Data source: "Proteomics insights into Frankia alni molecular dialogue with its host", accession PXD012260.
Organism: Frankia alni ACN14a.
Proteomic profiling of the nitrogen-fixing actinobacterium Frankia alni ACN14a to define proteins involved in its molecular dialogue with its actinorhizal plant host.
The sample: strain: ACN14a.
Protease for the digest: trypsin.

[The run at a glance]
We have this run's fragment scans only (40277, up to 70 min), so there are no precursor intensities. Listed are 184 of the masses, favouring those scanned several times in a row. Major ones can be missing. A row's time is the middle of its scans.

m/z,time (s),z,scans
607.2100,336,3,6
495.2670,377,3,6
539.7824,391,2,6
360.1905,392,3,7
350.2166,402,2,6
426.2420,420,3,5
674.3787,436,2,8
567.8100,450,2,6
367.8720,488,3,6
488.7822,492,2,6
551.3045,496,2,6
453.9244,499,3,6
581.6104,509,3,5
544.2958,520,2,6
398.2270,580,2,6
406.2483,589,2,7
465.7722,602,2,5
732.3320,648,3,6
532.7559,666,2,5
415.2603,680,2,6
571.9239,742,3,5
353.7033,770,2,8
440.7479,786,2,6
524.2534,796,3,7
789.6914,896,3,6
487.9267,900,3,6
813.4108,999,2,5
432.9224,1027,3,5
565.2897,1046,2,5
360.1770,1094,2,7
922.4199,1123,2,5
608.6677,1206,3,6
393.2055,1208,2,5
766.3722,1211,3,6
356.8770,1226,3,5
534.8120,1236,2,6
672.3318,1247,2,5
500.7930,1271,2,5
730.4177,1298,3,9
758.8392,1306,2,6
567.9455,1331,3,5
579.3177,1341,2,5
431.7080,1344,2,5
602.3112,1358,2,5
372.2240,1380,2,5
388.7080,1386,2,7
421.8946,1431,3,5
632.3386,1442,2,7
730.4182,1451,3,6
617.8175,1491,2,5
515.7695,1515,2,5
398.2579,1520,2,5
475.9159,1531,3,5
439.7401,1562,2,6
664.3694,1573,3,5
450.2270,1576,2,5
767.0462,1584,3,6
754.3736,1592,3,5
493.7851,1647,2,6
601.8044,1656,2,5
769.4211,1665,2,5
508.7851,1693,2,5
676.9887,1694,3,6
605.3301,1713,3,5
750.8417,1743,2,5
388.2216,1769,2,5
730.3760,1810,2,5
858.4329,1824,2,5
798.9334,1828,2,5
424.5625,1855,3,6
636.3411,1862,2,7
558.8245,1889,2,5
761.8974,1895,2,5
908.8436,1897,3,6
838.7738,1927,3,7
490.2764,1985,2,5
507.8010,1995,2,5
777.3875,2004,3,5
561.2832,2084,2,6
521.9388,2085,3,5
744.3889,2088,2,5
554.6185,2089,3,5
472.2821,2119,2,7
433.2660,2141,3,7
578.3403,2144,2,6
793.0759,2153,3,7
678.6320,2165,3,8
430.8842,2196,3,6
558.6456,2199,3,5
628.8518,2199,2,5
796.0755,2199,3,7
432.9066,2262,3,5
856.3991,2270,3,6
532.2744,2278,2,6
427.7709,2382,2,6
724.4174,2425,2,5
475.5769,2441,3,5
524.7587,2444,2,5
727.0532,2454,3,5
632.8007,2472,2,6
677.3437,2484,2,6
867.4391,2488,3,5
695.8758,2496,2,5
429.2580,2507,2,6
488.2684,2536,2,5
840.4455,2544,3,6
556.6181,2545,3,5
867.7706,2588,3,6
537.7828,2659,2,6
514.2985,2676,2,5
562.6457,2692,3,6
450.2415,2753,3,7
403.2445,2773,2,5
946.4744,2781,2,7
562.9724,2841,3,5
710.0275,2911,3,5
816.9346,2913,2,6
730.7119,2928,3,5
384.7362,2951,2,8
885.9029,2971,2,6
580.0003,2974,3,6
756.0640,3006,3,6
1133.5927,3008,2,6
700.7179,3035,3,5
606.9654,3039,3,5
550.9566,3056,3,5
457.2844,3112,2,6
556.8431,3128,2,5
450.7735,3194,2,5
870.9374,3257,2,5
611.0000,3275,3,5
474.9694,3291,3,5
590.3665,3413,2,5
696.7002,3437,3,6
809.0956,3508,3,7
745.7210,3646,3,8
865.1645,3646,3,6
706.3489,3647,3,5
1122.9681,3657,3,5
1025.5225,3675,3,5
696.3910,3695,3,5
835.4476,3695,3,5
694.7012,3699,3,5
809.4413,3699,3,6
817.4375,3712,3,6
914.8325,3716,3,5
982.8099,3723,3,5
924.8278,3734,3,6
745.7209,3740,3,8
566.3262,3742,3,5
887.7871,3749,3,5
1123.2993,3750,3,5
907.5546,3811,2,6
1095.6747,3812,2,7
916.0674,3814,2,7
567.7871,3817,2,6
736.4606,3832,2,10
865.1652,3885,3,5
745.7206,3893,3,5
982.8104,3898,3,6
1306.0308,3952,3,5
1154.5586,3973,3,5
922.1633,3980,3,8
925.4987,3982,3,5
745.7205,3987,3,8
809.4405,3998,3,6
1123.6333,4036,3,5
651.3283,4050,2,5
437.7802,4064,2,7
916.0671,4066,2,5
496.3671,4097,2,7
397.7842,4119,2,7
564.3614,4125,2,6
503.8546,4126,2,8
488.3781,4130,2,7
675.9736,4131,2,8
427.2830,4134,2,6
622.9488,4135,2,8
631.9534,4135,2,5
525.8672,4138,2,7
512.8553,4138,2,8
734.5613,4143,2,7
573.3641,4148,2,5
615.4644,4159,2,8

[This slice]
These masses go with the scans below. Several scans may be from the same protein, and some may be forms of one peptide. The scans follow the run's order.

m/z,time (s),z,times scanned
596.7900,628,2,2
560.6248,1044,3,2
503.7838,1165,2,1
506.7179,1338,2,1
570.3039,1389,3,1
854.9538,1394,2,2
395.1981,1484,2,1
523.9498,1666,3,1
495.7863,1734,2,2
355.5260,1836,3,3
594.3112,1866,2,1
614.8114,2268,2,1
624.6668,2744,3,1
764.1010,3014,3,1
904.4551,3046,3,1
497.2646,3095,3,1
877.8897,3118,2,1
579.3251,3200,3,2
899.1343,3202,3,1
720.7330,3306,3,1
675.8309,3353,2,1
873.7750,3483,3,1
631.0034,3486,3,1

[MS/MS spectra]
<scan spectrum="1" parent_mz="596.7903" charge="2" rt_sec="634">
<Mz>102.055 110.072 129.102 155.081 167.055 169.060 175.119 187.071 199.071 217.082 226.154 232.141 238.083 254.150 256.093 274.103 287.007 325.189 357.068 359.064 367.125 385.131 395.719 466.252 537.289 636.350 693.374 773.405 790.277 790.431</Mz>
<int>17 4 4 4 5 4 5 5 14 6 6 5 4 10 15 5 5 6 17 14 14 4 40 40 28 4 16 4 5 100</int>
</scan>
Ion assignments:
y1 +R: 175.119
y2 +G: 232.141
y4 +PH: 466.252
y5 +A: 537.289
y7 +GV: 693.374
y8 +P: 790.431
y8²⁺: 395.719
b2 +EG: 187.071
b3 +S: 274.103
y8-NH3: 773.405
b2-H2O: 169.060
b3-H2O: 256.093
b4-H2O: 385.131
a1: 102.055
int. PG: 155.081
int. SE-H2O: 199.071
int. SE: 217.082
int. PGV: 254.150
int. PGVA: 325.189
H immonium: 110.072
Ranking: {"EGSEPGVAPHGR": "high"}
Protein: biotin--[biotin carboxyl-carrier protein] ligase (FRAAL1213, Q0RRE5)

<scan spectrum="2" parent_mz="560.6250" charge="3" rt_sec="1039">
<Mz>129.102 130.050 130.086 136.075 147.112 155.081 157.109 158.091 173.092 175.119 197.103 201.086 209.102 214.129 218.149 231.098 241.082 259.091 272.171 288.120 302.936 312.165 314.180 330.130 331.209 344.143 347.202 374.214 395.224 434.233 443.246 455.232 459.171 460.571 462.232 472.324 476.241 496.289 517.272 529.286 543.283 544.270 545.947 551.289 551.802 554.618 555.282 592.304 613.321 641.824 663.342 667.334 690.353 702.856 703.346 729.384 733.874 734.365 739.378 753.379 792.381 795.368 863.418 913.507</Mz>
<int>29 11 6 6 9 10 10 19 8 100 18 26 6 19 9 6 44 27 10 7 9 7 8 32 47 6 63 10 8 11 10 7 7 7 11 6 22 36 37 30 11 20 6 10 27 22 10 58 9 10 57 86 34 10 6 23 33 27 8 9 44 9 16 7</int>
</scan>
Ion assignments:
y1 +R: 175.119
y3 +AT: 347.202
y4 +D: 462.232
y7 +GPL: 729.384
y8²⁺ +R: 443.246
y12²⁺: 613.321
y13²⁺ +G: 641.824
y14²⁺ +P: 690.353
y14³⁺: 460.571
y15²⁺ +S: 733.874
b2 +GR: 214.129
b5 +SPG: 455.232
b7²⁺ +PA: 312.165
b9 +GD: 795.368
b10²⁺ +R: 476.241
b14²⁺: 667.334
b15²⁺ +A: 702.856
b16²⁺ +T: 753.379
y1-H2O: 157.109
y1-NH3: 158.091
b2-NH3: 197.103
b12-H2O²⁺: 544.270
precursor-H2O³⁺: 554.618
int. PG: 155.081
int. AT: 173.092
int. DAT: 288.120
Ranking: {"GRSPGPAGDRGPLDATR": "high"}
Protein: biotin--[biotin carboxyl-carrier protein] ligase (FRAAL1213, Q0RRE5)

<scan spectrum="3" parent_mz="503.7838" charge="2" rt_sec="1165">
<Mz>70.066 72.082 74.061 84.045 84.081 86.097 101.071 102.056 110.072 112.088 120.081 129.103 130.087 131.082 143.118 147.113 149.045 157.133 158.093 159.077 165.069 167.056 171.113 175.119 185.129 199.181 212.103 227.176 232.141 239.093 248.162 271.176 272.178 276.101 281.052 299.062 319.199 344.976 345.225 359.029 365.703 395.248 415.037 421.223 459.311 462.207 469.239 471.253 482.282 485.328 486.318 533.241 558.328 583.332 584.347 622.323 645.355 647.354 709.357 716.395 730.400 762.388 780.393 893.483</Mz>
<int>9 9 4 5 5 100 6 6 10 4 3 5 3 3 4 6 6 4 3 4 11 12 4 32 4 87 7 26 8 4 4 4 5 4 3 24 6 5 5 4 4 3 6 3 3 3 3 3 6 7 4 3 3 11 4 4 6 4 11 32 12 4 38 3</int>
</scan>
Ion assignments:
y1 +K: 147.113
y2 +T: 248.162
y3 +A: 319.199
y6 +GM[Oxidation]V: 622.323
y7 +S: 709.357
y8 +A: 780.393
y9 +I: 893.483
b2 +II: 227.176
y1-H2O: 129.103
y1-NH3: 130.087
y6-CH4SO: 558.328
y7-CH4SO: 645.355
y8-CH4SO: 716.395
y8-H2O: 762.388
a2: 199.181
int. AS-CO: 131.082
int. VA-CO: 143.118
int. IA-CO: 157.133
int. AS: 159.077
int. VA: 171.113
int. IA: 185.129
V immonium: 72.082
T immonium: 74.061
K-NH3 immonium: 84.081
L/I immonium: 86.097
Ranking: {"IIASGM[Oxidation]VATK": "high"}
Protein: Formyl-CoA transferase (FRAAL0382, Q0RTP0)

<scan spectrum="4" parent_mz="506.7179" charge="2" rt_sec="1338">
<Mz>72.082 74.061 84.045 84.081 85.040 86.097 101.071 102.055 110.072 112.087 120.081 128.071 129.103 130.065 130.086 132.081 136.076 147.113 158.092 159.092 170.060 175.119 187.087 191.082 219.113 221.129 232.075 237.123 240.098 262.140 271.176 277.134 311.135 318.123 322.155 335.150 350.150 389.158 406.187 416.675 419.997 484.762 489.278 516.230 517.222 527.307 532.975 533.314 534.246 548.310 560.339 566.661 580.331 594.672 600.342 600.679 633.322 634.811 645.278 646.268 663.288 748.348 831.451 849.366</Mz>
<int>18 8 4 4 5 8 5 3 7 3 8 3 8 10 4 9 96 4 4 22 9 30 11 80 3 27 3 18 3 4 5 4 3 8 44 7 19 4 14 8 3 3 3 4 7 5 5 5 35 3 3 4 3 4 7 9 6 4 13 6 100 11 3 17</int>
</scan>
Ion assignments:
y1 +R: 175.119
y2 +C[Carbamidomethyl]: 335.150
y3 +A: 406.187
y4 +Q: 534.246
y5 +E: 663.288
y6 +W: 849.366
b2 +YW: 350.150
y1-NH3: 158.092
y2-NH3: 318.123
y3-NH3: 389.158
y4-NH3: 517.222
y5-H2O: 645.278
y5-NH3: 646.268
y6-NH3²⁺: 416.675
a2: 322.155
int. AC[Carbamidomethyl]: 232.075
E-H2O immonium: 84.045
Q immonium: 101.071
E immonium: 102.055
R-NH3 immonium: 112.087
Y immonium: 136.076
W immonium: 159.092
Ranking: {"YWEQAC[Carbamidomethyl]R": "high"}
Protein: Formyl-CoA transferase (FRAAL0382, Q0RTP0)

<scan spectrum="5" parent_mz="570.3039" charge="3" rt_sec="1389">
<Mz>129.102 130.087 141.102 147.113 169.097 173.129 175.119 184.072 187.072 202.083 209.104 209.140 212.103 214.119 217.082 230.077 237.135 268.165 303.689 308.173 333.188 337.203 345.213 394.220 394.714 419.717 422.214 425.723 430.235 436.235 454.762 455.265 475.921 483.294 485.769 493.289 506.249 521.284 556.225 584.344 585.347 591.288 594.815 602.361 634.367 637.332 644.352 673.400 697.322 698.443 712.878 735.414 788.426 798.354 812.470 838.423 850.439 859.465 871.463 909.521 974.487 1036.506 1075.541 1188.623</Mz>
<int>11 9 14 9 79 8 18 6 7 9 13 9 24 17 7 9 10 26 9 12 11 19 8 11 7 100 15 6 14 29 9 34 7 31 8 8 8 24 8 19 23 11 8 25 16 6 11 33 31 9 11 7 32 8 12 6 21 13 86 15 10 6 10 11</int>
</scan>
Ion assignments:
y1 +K: 147.113
y3 +PT: 345.213
y5 +TR: 602.361
y6 +A: 673.400
y6²⁺: 337.203
y7 +D: 788.426
y7²⁺: 394.714
y8 +A: 859.465
y8²⁺: 430.235
y9 +D: 974.487
y10 +T: 1075.541
y11 +L: 1188.623
y11²⁺: 594.815
y12²⁺ +V: 644.352
y13²⁺ +H: 712.878
b3 +GGV: 214.119
b5 +AH: 422.214
b6 +V: 521.284
b7 +L: 634.367
b8 +T: 735.414
b9 +D: 850.439
b9²⁺: 425.723
b11 +AD: 1036.506
y1-H2O: 129.102
y1-NH3: 130.087
y5-H2O: 584.344
a5: 394.220
a6: 493.289
int. VAH: 308.173
Ranking: {"GGVAHVLTDADATRPTK": "high"}
Protein: Formyl-CoA transferase (FRAAL0382, Q0RTP0)

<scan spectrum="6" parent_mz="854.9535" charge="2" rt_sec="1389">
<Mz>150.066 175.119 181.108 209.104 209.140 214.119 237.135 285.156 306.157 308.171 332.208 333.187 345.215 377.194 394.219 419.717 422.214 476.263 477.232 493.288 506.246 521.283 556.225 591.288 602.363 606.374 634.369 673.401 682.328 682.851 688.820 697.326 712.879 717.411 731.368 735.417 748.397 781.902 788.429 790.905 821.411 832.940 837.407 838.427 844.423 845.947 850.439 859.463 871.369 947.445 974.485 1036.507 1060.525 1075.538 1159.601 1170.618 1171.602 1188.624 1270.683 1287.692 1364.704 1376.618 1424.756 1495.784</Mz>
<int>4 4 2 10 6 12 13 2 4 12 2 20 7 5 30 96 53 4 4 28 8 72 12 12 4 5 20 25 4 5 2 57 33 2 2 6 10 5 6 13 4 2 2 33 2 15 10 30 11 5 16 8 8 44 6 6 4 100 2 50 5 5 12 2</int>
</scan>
Same neutral mass as scan 5, in a different charge state and at about the same time. Recurring here: that scan's y5, y6, y7, y8, y9, y10, y11 and y13²⁺.
Ion assignments:
y3 +PTK: 345.215
y5 +TR: 602.363
y6 +A: 673.401
y7 +D: 788.429
y8 +A: 859.463
y9 +D: 974.485
y10 +T: 1075.538
y11 +L: 1188.624
y12 +V: 1287.692
y13 +H: 1424.756
y13²⁺: 712.879
y14 +A: 1495.784
y14²⁺: 748.397
b3 +GGV: 214.119
b4 +A: 285.156
b5 +H: 422.214
b6 +V: 521.283
b7 +L: 634.369
b8 +T: 735.417
b9 +D: 850.439
b11 +AD: 1036.507
b14 +ATR: 1364.704
b14²⁺: 682.851
b16²⁺ +PT: 781.902
y11-H2O: 1170.618
y11-NH3: 1171.602
b8-H2O: 717.411
a5: 394.219
a6: 493.288
a7: 606.374
precursor-H2O²⁺: 845.947
int. AH-CO: 181.108
int. AH: 209.104
int. HV-CO: 209.140
int. HV: 237.135
int. VAH: 308.171
Ranking: {"GGVAHVLTDADATRPTK": "high"}
Protein: Formyl-CoA transferase (FRAAL0382, Q0RTP0)
Further peaks fit a co-eluting peptide: LSDPDLDDPRHDTGR (2+), giving y1 175.119, y3 333.187, y7 838.427, b8 871.369, b12 1376.618

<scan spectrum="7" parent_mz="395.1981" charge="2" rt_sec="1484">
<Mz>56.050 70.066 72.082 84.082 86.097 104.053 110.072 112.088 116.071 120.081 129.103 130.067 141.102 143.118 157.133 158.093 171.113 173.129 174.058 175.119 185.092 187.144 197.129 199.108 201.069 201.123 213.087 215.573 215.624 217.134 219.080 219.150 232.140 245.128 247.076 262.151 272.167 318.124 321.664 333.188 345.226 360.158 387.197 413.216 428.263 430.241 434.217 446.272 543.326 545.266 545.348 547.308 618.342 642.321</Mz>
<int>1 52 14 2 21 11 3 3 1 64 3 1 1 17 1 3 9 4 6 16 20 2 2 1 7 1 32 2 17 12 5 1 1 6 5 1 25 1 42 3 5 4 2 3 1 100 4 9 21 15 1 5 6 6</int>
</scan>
Ion assignments:
y1 +R: 175.119
y2 +S: 262.151
y3 +A: 333.188
y4 +P: 430.241
y4²⁺: 215.624
y5 +D: 545.266
y6 +P: 642.321
y6²⁺: 321.664
b2 +FP: 245.128
b3 +D: 360.158
y1-NH3: 158.093
y4-NH3: 413.216
a2: 217.134
int. PD-CO: 185.092
int. PD: 213.087
P immonium: 70.066
R-NH3 immonium: 112.088
F immonium: 120.081
Ranking: {"FPDPASR": "high"}
Protein: Formyl-CoA transferase (FRAAL0382, Q0RTP0)

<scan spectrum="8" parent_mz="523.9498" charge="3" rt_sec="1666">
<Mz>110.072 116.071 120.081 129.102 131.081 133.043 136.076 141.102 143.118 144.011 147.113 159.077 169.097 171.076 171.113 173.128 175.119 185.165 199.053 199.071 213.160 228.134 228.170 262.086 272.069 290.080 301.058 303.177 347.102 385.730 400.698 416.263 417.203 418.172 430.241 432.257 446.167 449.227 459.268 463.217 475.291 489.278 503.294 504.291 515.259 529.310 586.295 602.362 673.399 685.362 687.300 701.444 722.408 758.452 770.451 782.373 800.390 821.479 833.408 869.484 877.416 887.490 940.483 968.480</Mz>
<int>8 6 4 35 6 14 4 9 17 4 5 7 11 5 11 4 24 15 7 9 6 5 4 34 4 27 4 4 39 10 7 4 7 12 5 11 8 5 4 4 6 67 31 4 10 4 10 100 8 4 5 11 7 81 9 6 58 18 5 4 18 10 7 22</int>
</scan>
Ion assignments:
y1 +R: 175.119
y4 +GLS: 432.257
y5 +G: 489.278
y6 +L: 602.362
y7 +A: 673.399
y8 +P: 770.451
y8²⁺: 385.730
b7: 685.362
b8 +D: 800.390
b8²⁺: 400.698
b9²⁺ +P: 449.227
b10 +A: 968.480
b8-H2O: 782.373
a10: 940.483
int. LGG: 228.134
Ranking: {"IARGETGDPALGGLSR": "fairly high"}
Protein: biotin--[biotin carboxyl-carrier protein] ligase (FRAAL1213, Q0RRE5)
Further peaks fit a co-eluting peptide: C[Carbamidomethyl]EGVVSLQR (2+), giving b2 290.080, y2 303.177, b3 347.102, y3 416.263, b4 446.167, y4 503.294, y7 758.452, y8 887.490

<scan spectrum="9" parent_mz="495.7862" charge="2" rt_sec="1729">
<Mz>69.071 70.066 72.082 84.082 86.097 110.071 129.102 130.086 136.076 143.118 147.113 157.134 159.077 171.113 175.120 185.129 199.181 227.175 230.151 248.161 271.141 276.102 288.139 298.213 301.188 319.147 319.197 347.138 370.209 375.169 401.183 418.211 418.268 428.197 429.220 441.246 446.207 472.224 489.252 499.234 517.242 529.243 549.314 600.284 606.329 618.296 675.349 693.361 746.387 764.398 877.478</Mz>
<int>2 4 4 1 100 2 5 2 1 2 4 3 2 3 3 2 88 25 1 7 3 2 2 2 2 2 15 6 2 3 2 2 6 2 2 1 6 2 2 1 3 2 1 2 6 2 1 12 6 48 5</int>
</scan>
Relative to scan 3, this peptide measures about 16.00 Da lighter. Shared peaks include scan 3's b2, y1, y2 and y3. Shifted by that mass: that scan's y6 to 606.329, y7 to 693.361, y8 to 764.398, y9 to 877.478.
Ion assignments:
y1 +K: 147.113
y2 +T: 248.161
y3 +A: 319.197
y4 +V: 418.268
y6 +GM: 606.329
y7 +S: 693.361
y8 +A: 764.398
y9 +I: 877.478
b2 +II: 227.175
b3 +A: 298.213
y1-H2O: 129.102
y1-NH3: 130.086
y2-H2O: 230.151
y3-H2O: 301.188
y7-H2O: 675.349
y8-H2O: 746.387
a2: 199.181
int. VA-CO: 143.118
int. IA-CO: 157.134
int. AS: 159.077
int. VA: 171.113
int. IA: 185.129
int. SGM: 276.102
int. GMV: 288.139
int. ASGM: 347.138
int. SGMV: 375.169
V immonium: 72.082
K-NH3 immonium: 84.082
L/I immonium: 86.097
Ranking: {"IIASGMVATK": "high"}
Protein: Formyl-CoA transferase (FRAAL0382, Q0RTP0)

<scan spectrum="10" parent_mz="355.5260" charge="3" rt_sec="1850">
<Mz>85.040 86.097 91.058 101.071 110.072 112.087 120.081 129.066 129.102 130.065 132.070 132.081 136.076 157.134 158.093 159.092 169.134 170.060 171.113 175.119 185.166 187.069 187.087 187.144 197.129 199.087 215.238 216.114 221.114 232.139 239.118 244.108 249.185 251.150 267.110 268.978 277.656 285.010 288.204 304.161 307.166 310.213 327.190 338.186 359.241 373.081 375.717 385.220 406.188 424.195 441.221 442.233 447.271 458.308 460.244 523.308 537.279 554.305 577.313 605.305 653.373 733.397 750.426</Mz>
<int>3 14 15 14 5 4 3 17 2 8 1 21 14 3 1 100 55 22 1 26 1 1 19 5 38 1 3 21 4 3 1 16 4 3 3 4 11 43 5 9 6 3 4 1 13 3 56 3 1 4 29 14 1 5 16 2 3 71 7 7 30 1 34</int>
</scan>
Ion assignments:
y1 +R: 175.119
y2 +E: 304.161
y3 +H: 441.221
y3²⁺: 221.114
y4 +I: 554.305
y4²⁺: 277.656
y5 +V: 653.373
y5²⁺: 327.190
y6 +P: 750.426
y6²⁺: 375.717
b2 +AG: 129.066
y1-NH3: 158.093
y3-NH3: 424.195
y4-NH3: 537.279
y6-NH3: 733.397
y7-NH3²⁺: 460.244
a2: 101.071
int. PV-CO: 169.134
int. PV: 197.129
int. GW-CO: 216.114
int. GW: 244.108
int. IH: 251.150
int. HE: 267.110
int. PVI: 310.213
int. PVIH: 447.271
L/I immonium: 86.097
H immonium: 110.072
R-NH3 immonium: 112.087
W immonium: 159.092
Ranking: {"AGWPVIHER": "high"}
Protein: Formyl-CoA transferase (FRAAL0382, Q0RTP0)
Further peaks fit a co-eluting peptide: RLDGYVALR (3+), giving y2 288.204, y3 359.241, b3 385.220, y4 458.308, b5 605.305

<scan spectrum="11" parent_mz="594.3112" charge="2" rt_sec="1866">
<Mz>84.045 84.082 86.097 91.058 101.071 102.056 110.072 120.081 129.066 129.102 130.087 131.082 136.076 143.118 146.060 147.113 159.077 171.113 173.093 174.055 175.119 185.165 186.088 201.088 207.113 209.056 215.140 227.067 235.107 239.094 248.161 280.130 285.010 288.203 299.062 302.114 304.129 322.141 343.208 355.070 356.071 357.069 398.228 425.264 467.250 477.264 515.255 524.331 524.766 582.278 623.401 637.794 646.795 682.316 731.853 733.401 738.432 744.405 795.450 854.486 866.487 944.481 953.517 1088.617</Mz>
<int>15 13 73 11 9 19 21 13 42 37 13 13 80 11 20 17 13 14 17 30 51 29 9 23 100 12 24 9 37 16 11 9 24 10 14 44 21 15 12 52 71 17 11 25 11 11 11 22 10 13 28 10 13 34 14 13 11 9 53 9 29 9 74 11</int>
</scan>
Ion assignments:
y1 +R: 175.119
y2 +L: 288.203
y3 +H: 425.264
y4 +V: 524.331
y5 +V: 623.401
y6 +D: 738.432
y7 +G: 795.450
y7²⁺: 398.228
y8 +A: 866.487
y9 +S: 953.517
y9²⁺: 477.264
b2 +AY: 235.107
b3 +S: 322.141
b3-H2O: 304.129
a2: 207.113
int. AG-CO: 101.071
int. AG: 129.066
int. SA-CO: 131.082
int. SA: 159.077
L/I immonium: 86.097
H immonium: 110.072
Y immonium: 136.076
Ranking: {"AYSAGDVVHLR": "high"}
Protein: biotin--[biotin carboxyl-carrier protein] ligase (FRAAL1213, Q0RRE5)

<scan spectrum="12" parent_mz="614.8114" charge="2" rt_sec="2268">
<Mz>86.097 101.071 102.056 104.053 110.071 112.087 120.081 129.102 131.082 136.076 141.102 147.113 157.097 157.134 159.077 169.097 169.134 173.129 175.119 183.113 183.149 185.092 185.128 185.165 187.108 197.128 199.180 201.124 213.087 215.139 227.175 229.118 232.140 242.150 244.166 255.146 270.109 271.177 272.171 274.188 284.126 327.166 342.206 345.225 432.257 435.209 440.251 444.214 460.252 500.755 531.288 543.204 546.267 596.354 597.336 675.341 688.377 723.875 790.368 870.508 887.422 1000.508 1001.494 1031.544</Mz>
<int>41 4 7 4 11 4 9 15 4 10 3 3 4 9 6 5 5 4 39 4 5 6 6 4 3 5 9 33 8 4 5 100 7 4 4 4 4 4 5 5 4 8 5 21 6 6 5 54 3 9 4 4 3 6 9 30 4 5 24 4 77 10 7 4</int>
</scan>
Ion assignments:
y1 +R: 175.119
y2 +G: 232.140
y3 +I: 345.225
y4 +D: 460.252
y5 +A: 531.288
y7 +GS: 675.341
y8 +D: 790.368
y9 +P: 887.422
y9²⁺: 444.214
y10 +L: 1000.508
y10²⁺: 500.755
b2 +VE: 229.118
b3 +L: 342.206
y9-H2O²⁺: 435.209
a2: 201.124
int. SA-CO: 131.082
int. SA: 159.077
int. PD-CO: 185.092
int. PD: 213.087
int. PDG: 270.109
int. PDGSAD: 543.204
L/I immonium: 86.097
E immonium: 102.056
R-NH3 immonium: 112.087
Ranking: {"VELPDGSADIGR": "high"}
Protein: biotin--[biotin carboxyl-carrier protein] ligase (FRAAL1213, Q0RRE5)

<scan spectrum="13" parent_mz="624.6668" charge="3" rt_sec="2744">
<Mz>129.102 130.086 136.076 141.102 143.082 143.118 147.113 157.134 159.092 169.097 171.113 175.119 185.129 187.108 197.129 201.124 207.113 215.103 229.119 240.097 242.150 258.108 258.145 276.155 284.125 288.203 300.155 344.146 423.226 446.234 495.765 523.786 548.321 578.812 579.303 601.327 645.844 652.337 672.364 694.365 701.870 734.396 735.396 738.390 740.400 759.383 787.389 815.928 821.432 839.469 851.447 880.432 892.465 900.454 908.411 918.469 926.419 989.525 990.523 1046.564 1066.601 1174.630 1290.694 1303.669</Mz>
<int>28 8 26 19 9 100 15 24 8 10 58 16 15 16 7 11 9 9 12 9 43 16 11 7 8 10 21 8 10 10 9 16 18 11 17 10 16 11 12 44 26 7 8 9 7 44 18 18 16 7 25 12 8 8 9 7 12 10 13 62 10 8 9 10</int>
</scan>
Ion assignments:
y1 +K: 147.113
y2 +E: 276.155
y3 +F: 423.226
y9: 1046.564
y9²⁺: 523.786
y10 +Q: 1174.630
y11 +E: 1303.669
y11²⁺: 652.337
y12²⁺ +V: 701.870
y13²⁺ +D: 759.383
y14²⁺ +L: 815.928
y15²⁺ +A: 851.447
b2 +GI: 171.113
b3 +A: 242.150
y1-H2O: 129.102
y1-NH3: 130.086
y2-H2O: 258.145
y10-H2O²⁺: 578.812
y10-NH3²⁺: 579.303
a2: 143.118
int. PA-CO: 141.102
int. IA-CO: 157.134
int. PA: 169.097
int. IA: 185.129
int. DV-CO: 187.108
int. LD-CO: 201.124
int. DV: 215.103
int. LD: 229.119
int. EQ-H2O: 240.097
int. EQ: 258.108
int. ALD: 300.155
int. DVE: 344.146
Ranking: {"GIALDVEQPAGREIFEK": "high"}
Protein: Formyl-CoA transferase (FRAAL0382, Q0RTP0)

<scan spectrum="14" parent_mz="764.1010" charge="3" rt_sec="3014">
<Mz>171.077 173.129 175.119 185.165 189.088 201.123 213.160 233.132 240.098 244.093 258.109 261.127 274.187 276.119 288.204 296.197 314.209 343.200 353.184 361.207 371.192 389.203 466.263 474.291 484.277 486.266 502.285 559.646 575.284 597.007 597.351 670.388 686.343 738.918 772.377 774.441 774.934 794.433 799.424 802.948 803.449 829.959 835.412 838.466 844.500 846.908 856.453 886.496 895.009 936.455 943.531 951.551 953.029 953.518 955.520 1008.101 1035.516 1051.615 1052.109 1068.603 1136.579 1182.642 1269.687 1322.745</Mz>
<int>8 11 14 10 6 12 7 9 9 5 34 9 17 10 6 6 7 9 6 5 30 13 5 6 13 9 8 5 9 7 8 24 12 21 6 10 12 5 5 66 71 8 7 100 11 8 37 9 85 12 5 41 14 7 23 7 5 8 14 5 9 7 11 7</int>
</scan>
Ion assignments:
y1 +R: 175.119
y7: 844.500
y12²⁺: 670.388
y13²⁺ +H: 738.918
y14²⁺ +A: 774.441
y15²⁺ +G: 802.948
y16²⁺ +A: 838.466
y17²⁺ +L: 895.009
y18²⁺ +L: 951.551
y19²⁺ +L: 1008.101
y20²⁺ +S: 1051.615
b2 +ST: 189.088
b3 +S: 276.119
b4 +L: 389.203
b5 +L: 502.285
y12-NH3: 1322.745
y15-NH3²⁺: 794.433
y16-NH3²⁺: 829.959
y17-NH3²⁺: 886.496
b2-H2O: 171.077
b3-H2O: 258.109
b4-H2O: 371.192
b5-H2O: 484.277
a4: 361.207
a5: 474.291
int. SL-CO: 173.129
int. SL: 201.123
int. SLL-H2O: 296.197
int. SLL: 314.209
int. LDRT: 486.266
y15²⁺ M+1: 803.449
y20²⁺ M+1: 1052.109
Ranking: {"STSLLLAGAHPVALDRTELLGR": "high"}
Protein: biotin--[biotin carboxyl-carrier protein] ligase (FRAAL1213, Q0RRE5)

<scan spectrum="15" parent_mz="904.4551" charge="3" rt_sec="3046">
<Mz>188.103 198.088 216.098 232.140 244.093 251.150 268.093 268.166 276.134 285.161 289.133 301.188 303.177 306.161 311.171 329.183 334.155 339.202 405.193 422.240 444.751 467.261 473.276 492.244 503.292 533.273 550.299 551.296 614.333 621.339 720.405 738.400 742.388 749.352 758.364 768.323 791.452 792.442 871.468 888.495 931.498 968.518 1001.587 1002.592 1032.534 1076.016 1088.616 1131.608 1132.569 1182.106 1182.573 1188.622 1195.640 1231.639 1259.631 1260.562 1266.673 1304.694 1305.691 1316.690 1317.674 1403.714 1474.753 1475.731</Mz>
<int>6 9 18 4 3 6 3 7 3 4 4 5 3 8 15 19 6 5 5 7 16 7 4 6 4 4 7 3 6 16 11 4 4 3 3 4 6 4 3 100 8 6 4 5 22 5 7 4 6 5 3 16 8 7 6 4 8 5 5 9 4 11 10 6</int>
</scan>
Ion assignments:
y2 +GR: 232.140
y9: 968.518
y12 +GGI: 1195.640
y13 +A: 1266.673
b7: 738.400
y5-NH3: 550.299
y7-NH3: 720.405
y8-NH3: 791.452
b6-H2O²⁺: 303.177
b15-NH3²⁺: 749.352
b26-NH3²⁺: 1259.631
Ranking: {"QRPALGDGPSGM[Oxidation]FLAGGIC[Carbamidomethyl]AGLVHVGR with an M+2 precursor": "very low", "Q[Deamidated]RPALGDGPSGM[Oxidation]FLAGGIC[Carbamidomethyl]AGLVHVGR with an M+1 precursor": "very low"}
Deamidation and a 13C precursor both add about 1 Da.
Protein: Formyl-CoA transferase (FRAAL0382, Q0RTP0), if the peptide is right

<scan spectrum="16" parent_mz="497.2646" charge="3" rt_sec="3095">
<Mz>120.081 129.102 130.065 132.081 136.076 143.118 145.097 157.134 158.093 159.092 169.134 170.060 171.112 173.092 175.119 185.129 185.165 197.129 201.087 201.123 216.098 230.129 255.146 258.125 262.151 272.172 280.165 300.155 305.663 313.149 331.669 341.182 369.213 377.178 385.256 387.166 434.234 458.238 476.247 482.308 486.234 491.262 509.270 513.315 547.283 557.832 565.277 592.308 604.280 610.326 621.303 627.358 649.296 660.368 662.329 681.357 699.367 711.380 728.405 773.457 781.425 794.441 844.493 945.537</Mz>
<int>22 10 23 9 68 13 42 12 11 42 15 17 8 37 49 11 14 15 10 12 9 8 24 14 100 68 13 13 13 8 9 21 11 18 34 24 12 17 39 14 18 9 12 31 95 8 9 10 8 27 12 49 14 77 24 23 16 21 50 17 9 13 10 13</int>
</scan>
Ion assignments:
y1 +R: 175.119
y2 +P: 272.172
y3 +L: 385.256
y4 +Q: 513.315
y5 +N: 627.358
y6 +T: 728.405
b2 +WA: 258.125
b3 +E: 387.166
b4 +V: 486.234
b5 +Y: 649.296
y1-NH3: 158.093
y2-NH3: 255.146
y5-NH3: 610.326
y6-NH3: 711.380
a2: 230.129
a4: 458.238
a5: 621.303
precursor-H2O³⁺: 491.262
int. AEV: 300.155
Y immonium: 136.076
W immonium: 159.092
Ranking: {"WAEVYITNQLPR": "high"}
Protein: Formyl-CoA transferase (FRAAL0382, Q0RTP0)

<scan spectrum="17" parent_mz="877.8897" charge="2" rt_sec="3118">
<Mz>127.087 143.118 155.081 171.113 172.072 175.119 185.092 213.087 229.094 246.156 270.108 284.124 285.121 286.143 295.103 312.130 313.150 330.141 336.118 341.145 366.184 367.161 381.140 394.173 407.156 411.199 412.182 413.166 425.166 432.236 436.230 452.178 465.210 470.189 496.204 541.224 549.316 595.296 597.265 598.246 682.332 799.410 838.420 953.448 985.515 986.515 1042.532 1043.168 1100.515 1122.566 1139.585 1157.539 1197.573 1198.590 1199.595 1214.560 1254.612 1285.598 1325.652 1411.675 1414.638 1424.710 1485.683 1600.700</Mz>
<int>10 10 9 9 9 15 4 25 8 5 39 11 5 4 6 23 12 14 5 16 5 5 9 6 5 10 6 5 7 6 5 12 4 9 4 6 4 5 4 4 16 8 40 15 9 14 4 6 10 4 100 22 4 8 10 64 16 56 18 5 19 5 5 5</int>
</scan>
Ion assignments:
y1 +R: 175.119
y2 +A: 246.156
y3 +W: 432.236
y4 +Y: 595.296
y5 +S: 682.332
y7 +GV: 838.420
y8 +D: 953.448
y9 +F: 1100.515
y10 +G: 1157.539
y11 +G: 1214.560
y12 +A: 1285.598
y13 +E: 1414.638
y14 +A: 1485.683
y15 +D: 1600.700
b2 +GP: 155.081
b3 +D: 270.108
b4 +A: 341.145
b5 +E: 470.189
b6 +A: 541.224
b7 +G: 598.246
b5-H2O: 452.178
a2: 127.087
a4: 313.150
int. PD-CO: 185.092
int. PD: 213.087
int. PDA: 284.124
int. PDAE: 413.166
Ranking: {"GPDAEAGGFDGVSYWAR": "high"}
Protein: Formyl-CoA transferase (FRAAL0382, Q0RTP0)
Further peaks fit a co-eluting peptide: NGGTVADPGSVSYLFNR (2+), giving b2 172.072, b3 229.094, b4 330.141, y3 436.230, y4 549.316, y6 799.410, y8 985.515, y9 1042.532, y10 1139.585, y11 1254.612, y12 1325.652, y13 1424.710

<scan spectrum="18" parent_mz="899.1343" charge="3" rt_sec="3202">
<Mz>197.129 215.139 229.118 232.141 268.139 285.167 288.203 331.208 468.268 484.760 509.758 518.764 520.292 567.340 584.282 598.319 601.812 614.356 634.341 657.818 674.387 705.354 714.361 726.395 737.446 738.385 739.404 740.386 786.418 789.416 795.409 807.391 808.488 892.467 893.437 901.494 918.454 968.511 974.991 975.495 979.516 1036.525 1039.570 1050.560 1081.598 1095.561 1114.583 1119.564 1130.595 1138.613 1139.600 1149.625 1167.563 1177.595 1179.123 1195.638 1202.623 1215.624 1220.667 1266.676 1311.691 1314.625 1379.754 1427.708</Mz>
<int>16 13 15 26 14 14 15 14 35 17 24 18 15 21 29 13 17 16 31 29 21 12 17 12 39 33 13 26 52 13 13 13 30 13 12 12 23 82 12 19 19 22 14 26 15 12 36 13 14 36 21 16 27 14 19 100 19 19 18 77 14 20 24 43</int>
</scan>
Ion assignments:
y2 +GR: 232.141
y3 +V: 331.208
y4 +H: 468.268
y5 +V: 567.340
y7 +GL: 737.446
y8 +A: 808.488
y9 +C[Carbamidomethyl]: 968.511
y9²⁺: 484.760
y10 +I: 1081.598
y11 +G: 1138.613
y12 +G: 1195.638
y12²⁺: 598.319
y13 +A: 1266.676
y14 +L: 1379.754
b2 +QR: 285.167
b7: 738.385
b8 +G: 795.409
b9 +P: 892.467
b11 +SG: 1036.525
b11²⁺: 518.764
b12 +M: 1167.563
b12²⁺: 584.282
b13 +F: 1314.625
b13²⁺: 657.818
b14 +L: 1427.708
b14²⁺: 714.361
b2-NH3: 268.139
b11-H2O²⁺: 509.758
b14-H2O²⁺: 705.354
Ranking: {"QRPALGDGPSGMFLAGGIC[Carbamidomethyl]AGLVHVGR with an M+2 precursor": "high"}
Protein: Formyl-CoA transferase (FRAAL0382, Q0RTP0)

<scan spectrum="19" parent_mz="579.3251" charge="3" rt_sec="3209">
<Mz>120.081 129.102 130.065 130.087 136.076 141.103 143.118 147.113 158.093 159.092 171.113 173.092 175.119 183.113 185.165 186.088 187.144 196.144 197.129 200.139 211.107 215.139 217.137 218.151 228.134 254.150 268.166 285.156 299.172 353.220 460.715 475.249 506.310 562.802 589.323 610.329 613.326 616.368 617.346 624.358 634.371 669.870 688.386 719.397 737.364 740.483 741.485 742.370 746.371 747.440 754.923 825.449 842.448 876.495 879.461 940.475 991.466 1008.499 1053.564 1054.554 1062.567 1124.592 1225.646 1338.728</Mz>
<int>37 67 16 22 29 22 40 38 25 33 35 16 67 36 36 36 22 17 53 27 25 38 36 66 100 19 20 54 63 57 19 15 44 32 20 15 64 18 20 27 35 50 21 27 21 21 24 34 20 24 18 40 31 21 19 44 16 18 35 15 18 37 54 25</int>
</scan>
Ion assignments:
y1 +K: 147.113
y2 +A: 218.151
y5 +ELE: 589.323
y6 +V: 688.386
y7 +H: 825.449
y8 +D: 940.475
y9 +L: 1053.564
y10 +A: 1124.592
y10²⁺: 562.802
y11 +T: 1225.646
y11²⁺: 613.326
y12 +I: 1338.728
y12²⁺: 669.870
y13²⁺ +V: 719.397
y14²⁺ +A: 754.923
b2 +IN: 228.134
b3 +A: 299.172
y1-H2O: 129.102
y1-NH3: 130.087
b2-NH3: 211.107
a2: 200.139
int. NAV: 285.156
Ranking: {"INAVITALDHVELEAK": "high"}
Protein: Formyl-CoA transferase (FRAAL0382, Q0RTP0)
Further peaks fit a co-eluting peptide: APEQHLWELQFIAR (3+), giving y1 175.119, y4 506.310, y5 634.371, y7 876.495, b8 991.466

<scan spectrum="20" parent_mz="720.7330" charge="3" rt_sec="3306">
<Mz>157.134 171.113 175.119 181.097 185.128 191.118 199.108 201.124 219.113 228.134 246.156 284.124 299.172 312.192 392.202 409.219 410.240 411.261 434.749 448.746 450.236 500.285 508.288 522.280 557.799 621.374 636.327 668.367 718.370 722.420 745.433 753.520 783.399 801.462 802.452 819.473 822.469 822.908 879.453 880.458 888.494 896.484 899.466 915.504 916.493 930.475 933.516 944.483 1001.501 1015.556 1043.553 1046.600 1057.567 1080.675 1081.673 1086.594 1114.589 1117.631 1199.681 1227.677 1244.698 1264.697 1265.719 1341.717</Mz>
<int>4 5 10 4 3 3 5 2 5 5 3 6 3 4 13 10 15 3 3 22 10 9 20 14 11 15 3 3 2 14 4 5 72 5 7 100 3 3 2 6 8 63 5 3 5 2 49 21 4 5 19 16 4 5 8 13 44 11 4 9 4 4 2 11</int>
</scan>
Ion assignments:
y1 +R: 175.119
y2 +A: 246.156
y3 +Y: 409.219
y4 +V: 508.288
y5 +I: 621.374
y6 +T: 722.420
y7 +P: 819.473
y7²⁺: 410.240
y8 +N: 933.516
y9 +L: 1046.600
y10 +A: 1117.631
y11 +F: 1264.697
b4: 500.285
b5²⁺ +P: 299.172
b6 +A: 668.367
b7 +D: 783.399
b7²⁺: 392.202
b8 +I: 896.484
b8²⁺: 448.746
b9 +F: 1043.553
b9²⁺: 522.280
b10 +A: 1114.589
b10²⁺: 557.799
b11 +L: 1227.677
b12 +N: 1341.717
y7-H2O: 801.462
y7-NH3: 802.452
y8-H2O: 915.504
y8-NH3: 916.493
b8-NH3: 879.453
a9: 1015.556
a10: 1086.594
a11: 1199.681
int. AL-CO: 157.134
int. PT-CO: 171.113
int. PT-H2O: 181.097
int. AL: 185.128
int. FA-CO: 191.118
int. PT: 199.108
int. FA: 219.113
int. LN: 228.134
int. PAD: 284.124
int. PTI: 312.192
int. PTIV: 411.261
Ranking: {"LRTEPADIFALNPTIVYAR": "high"}
Protein: Formyl-CoA transferase (FRAAL0382, Q0RTP0)

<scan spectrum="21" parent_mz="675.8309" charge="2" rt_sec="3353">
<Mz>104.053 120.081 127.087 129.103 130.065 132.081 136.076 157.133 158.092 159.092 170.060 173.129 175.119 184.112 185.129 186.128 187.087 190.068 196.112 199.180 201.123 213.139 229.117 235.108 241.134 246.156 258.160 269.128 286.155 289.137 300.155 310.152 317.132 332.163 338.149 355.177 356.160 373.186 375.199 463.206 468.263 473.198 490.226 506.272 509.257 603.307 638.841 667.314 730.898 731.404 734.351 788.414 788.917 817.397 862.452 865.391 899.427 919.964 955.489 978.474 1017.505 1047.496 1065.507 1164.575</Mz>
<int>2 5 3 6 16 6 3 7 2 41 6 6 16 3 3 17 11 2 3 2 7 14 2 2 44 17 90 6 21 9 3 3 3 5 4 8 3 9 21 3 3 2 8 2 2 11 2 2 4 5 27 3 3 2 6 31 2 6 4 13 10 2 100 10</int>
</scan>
Ion assignments:
y1 +R: 175.119
y2 +A: 246.156
y3 +E: 375.199
y4 +D: 490.226
y5 +I: 603.307
y6 +M: 734.351
y7 +M: 865.391
y8 +L: 978.474
y9 +S: 1065.507
y10 +V: 1164.575
b2 +WV: 286.155
b3 +S: 373.186
y1-NH3: 158.092
y4-NH3: 473.198
y9-H2O: 1047.496
b3-H2O: 355.177
b4-H2O: 468.263
a2: 258.160
precursor-NH3²⁺: 667.314
int. SL-CO: 173.129
int. SL: 201.123
int. ID: 229.117
int. SLM: 332.163
int. SLMM: 463.206
M immonium: 104.053
W immonium: 159.092
Ranking: {"WVSLMMIDEAR": "high"}
Protein: Formyl-CoA transferase (FRAAL0382, Q0RTP0)

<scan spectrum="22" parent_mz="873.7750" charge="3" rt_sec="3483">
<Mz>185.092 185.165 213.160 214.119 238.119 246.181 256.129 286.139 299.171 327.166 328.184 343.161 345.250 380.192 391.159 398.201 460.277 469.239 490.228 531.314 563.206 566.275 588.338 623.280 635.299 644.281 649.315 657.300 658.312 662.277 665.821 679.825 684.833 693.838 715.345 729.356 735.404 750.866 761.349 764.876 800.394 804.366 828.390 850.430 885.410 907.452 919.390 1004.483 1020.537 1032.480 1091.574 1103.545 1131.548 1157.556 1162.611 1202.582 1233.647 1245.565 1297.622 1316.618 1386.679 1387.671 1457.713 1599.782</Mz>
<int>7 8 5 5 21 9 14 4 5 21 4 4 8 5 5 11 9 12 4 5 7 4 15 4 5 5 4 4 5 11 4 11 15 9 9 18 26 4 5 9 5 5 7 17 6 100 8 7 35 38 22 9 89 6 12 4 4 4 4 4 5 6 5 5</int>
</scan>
Ion assignments:
y2 +VK: 246.181
y3 +V: 345.250
y4 +D: 460.277
y5 +A: 531.314
y6 +G: 588.338
y7 +F: 735.404
y8 +D: 850.430
y9 +G: 907.452
y10 +L: 1020.537
y11 +A: 1091.574
y12 +A: 1162.611
y13 +A: 1233.647
b2 +VL: 213.160
b3 +D: 328.184
b7: 828.390
b8 +G: 885.410
b9 +F: 1032.480
b10 +V: 1131.548
b10²⁺: 566.275
b13 +PSA: 1386.679
b13²⁺: 693.838
b14 +A: 1457.713
b14²⁺: 729.356
b15²⁺ +A: 764.876
b16 +A: 1599.782
b16²⁺: 800.394
b12-H2O: 1297.622
b12-H2O²⁺: 649.315
b13-H2O²⁺: 684.833
a2: 185.165
a9: 1004.483
int. PS: 185.092
int. AAA: 214.119
int. PSA-H2O: 238.119
int. PSA: 256.129
int. LGD: 286.139
int. PSAA: 327.166
int. GADV: 343.161
int. DFGA: 391.159
int. PSAAA: 398.201
int. PSAAAA: 469.239
b13 M+1: 1387.671
Ranking: {"VLDFSEHGFVPSAAAALGDFGADVVK": "high"}
Protein: Formyl-CoA transferase (FRAAL0382, Q0RTP0)

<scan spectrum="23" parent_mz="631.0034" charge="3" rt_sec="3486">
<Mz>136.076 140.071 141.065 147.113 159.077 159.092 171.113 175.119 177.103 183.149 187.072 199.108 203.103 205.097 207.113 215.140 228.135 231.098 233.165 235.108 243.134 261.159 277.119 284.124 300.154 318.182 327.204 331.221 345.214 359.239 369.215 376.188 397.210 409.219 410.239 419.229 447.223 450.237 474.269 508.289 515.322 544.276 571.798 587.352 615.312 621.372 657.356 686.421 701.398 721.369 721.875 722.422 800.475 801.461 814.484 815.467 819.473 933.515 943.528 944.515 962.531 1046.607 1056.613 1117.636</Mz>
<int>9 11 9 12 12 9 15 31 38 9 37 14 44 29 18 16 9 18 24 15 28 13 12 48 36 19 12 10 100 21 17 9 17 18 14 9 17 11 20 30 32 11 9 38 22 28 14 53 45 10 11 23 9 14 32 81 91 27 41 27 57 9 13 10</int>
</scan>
Compared with scan 20, the neutral mass is about 269.19 Da lighter. The peaks in common include scan 20's y4, y5, y6, y7, y7²⁺, y8, y9 and y10. Shifted by that mass: scan 20's b4 to 231.098 (b2 here).
Ion assignments:
y1 +R: 175.119
y3 +YA: 409.219
y4 +V: 508.289
y5 +I: 621.372
y6 +T: 722.422
y7 +P: 819.473
y7²⁺: 410.239
y8 +N: 933.515
y9 +L: 1046.607
y10 +A: 1117.636
b2 +TE: 231.098
y7-H2O: 801.461
a2: 203.103
a3: 300.154
int. PAD: 284.124
int. DIF: 376.188
int. PADI: 397.210
int. PADIF: 544.276
int. PADIFA: 615.312
Y immonium: 136.076
Ranking: {"TEPADIFALNPTIVYAR": "high"}
Protein: Formyl-CoA transferase (FRAAL0382, Q0RTP0)
Further peaks fit a co-eluting peptide: GFIELWGLPTK (2+), giving y1 147.113, b2 205.097, b3 318.182, y3 345.214, b4 447.223, y5 515.322, y6 701.398, y7 814.484, y8 943.528, y9 1056.613

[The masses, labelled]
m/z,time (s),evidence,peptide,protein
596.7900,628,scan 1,EGSEPGVAPHGR,biotin--[biotin carboxyl-carrier protein] ligase (Q0RRE5)
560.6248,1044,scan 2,GRSPGPAGDRGPLDATR,biotin--[biotin carboxyl-carrier protein] ligase (Q0RRE5)
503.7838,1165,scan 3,IIASGM[Oxidation]VATK,Formyl-CoA transferase (Q0RTP0)
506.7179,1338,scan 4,YWEQAC[Carbamidomethyl]R,Formyl-CoA transferase (Q0RTP0)
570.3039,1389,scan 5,GGVAHVLTDADATRPTK,Formyl-CoA transferase (Q0RTP0)
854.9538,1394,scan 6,GGVAHVLTDADATRPTK,Formyl-CoA transferase (Q0RTP0)
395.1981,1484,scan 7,FPDPASR,Formyl-CoA transferase (Q0RTP0)
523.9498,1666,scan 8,IARGETGDPALGGLSR,biotin--[biotin carboxyl-carrier protein] ligase (Q0RRE5)
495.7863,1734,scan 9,IIASGMVATK,Formyl-CoA transferase (Q0RTP0)
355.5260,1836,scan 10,AGWPVIHER,Formyl-CoA transferase (Q0RTP0)
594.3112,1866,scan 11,AYSAGDVVHLR,biotin--[biotin carboxyl-carrier protein] ligase (Q0RRE5)
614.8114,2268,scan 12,VELPDGSADIGR,biotin--[biotin carboxyl-carrier protein] ligase (Q0RRE5)
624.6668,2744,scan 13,GIALDVEQPAGREIFEK,Formyl-CoA transferase (Q0RTP0)
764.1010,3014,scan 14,STSLLLAGAHPVALDRTELLGR,biotin--[biotin carboxyl-carrier protein] ligase (Q0RRE5)
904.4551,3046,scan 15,QRPALGDGPSGM[Oxidation]FLAGGIC[Carbamidomethyl]AGLVHVGR with an M+2 precursor (only a guess),"Formyl-CoA transferase (Q0RTP0), if the peptide is right"
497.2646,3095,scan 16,WAEVYITNQLPR,Formyl-CoA transferase (Q0RTP0)
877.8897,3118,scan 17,GPDAEAGGFDGVSYWAR,Formyl-CoA transferase (Q0RTP0)
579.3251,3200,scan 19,INAVITALDHVELEAK,Formyl-CoA transferase (Q0RTP0)
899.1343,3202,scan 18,QRPALGDGPSGMFLAGGIC[Carbamidomethyl]AGLVHVGR with an M+2 precursor,Formyl-CoA transferase (Q0RTP0)
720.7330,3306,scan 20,LRTEPADIFALNPTIVYAR,Formyl-CoA transferase (Q0RTP0)
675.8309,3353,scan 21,WVSLMMIDEAR,Formyl-CoA transferase (Q0RTP0)
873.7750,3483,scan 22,VLDFSEHGFVPSAAAALGDFGADVVK,Formyl-CoA transferase (Q0RTP0)
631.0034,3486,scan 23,TEPADIFALNPTIVYAR,Formyl-CoA transferase (Q0RTP0)

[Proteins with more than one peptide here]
- Scans 1, 2, 8, 11, 12 and 14: 6 peptides of biotin--[biotin carboxyl-carrier protein] ligase (FRAAL1213, Q0RRE5). These scans cover residues 54-70, 98-113, 117-128, 245-266, 302-313 and 329-339 of its 339 residues.
- Scans 3, 4, 5, 6, 7, 9, 10, 13, 16, 17, 18, 19, 20, 21, 22 and 23: 14 peptides of Formyl-CoA transferase (FRAAL0382, Q0RTP0). These scans cover residues 25-50, 62-71, 87-103, 107-118, 123-141, 149-209, 264-281, 292-298 and 300-324 of its 415 residues. Scan 15 may belong here too.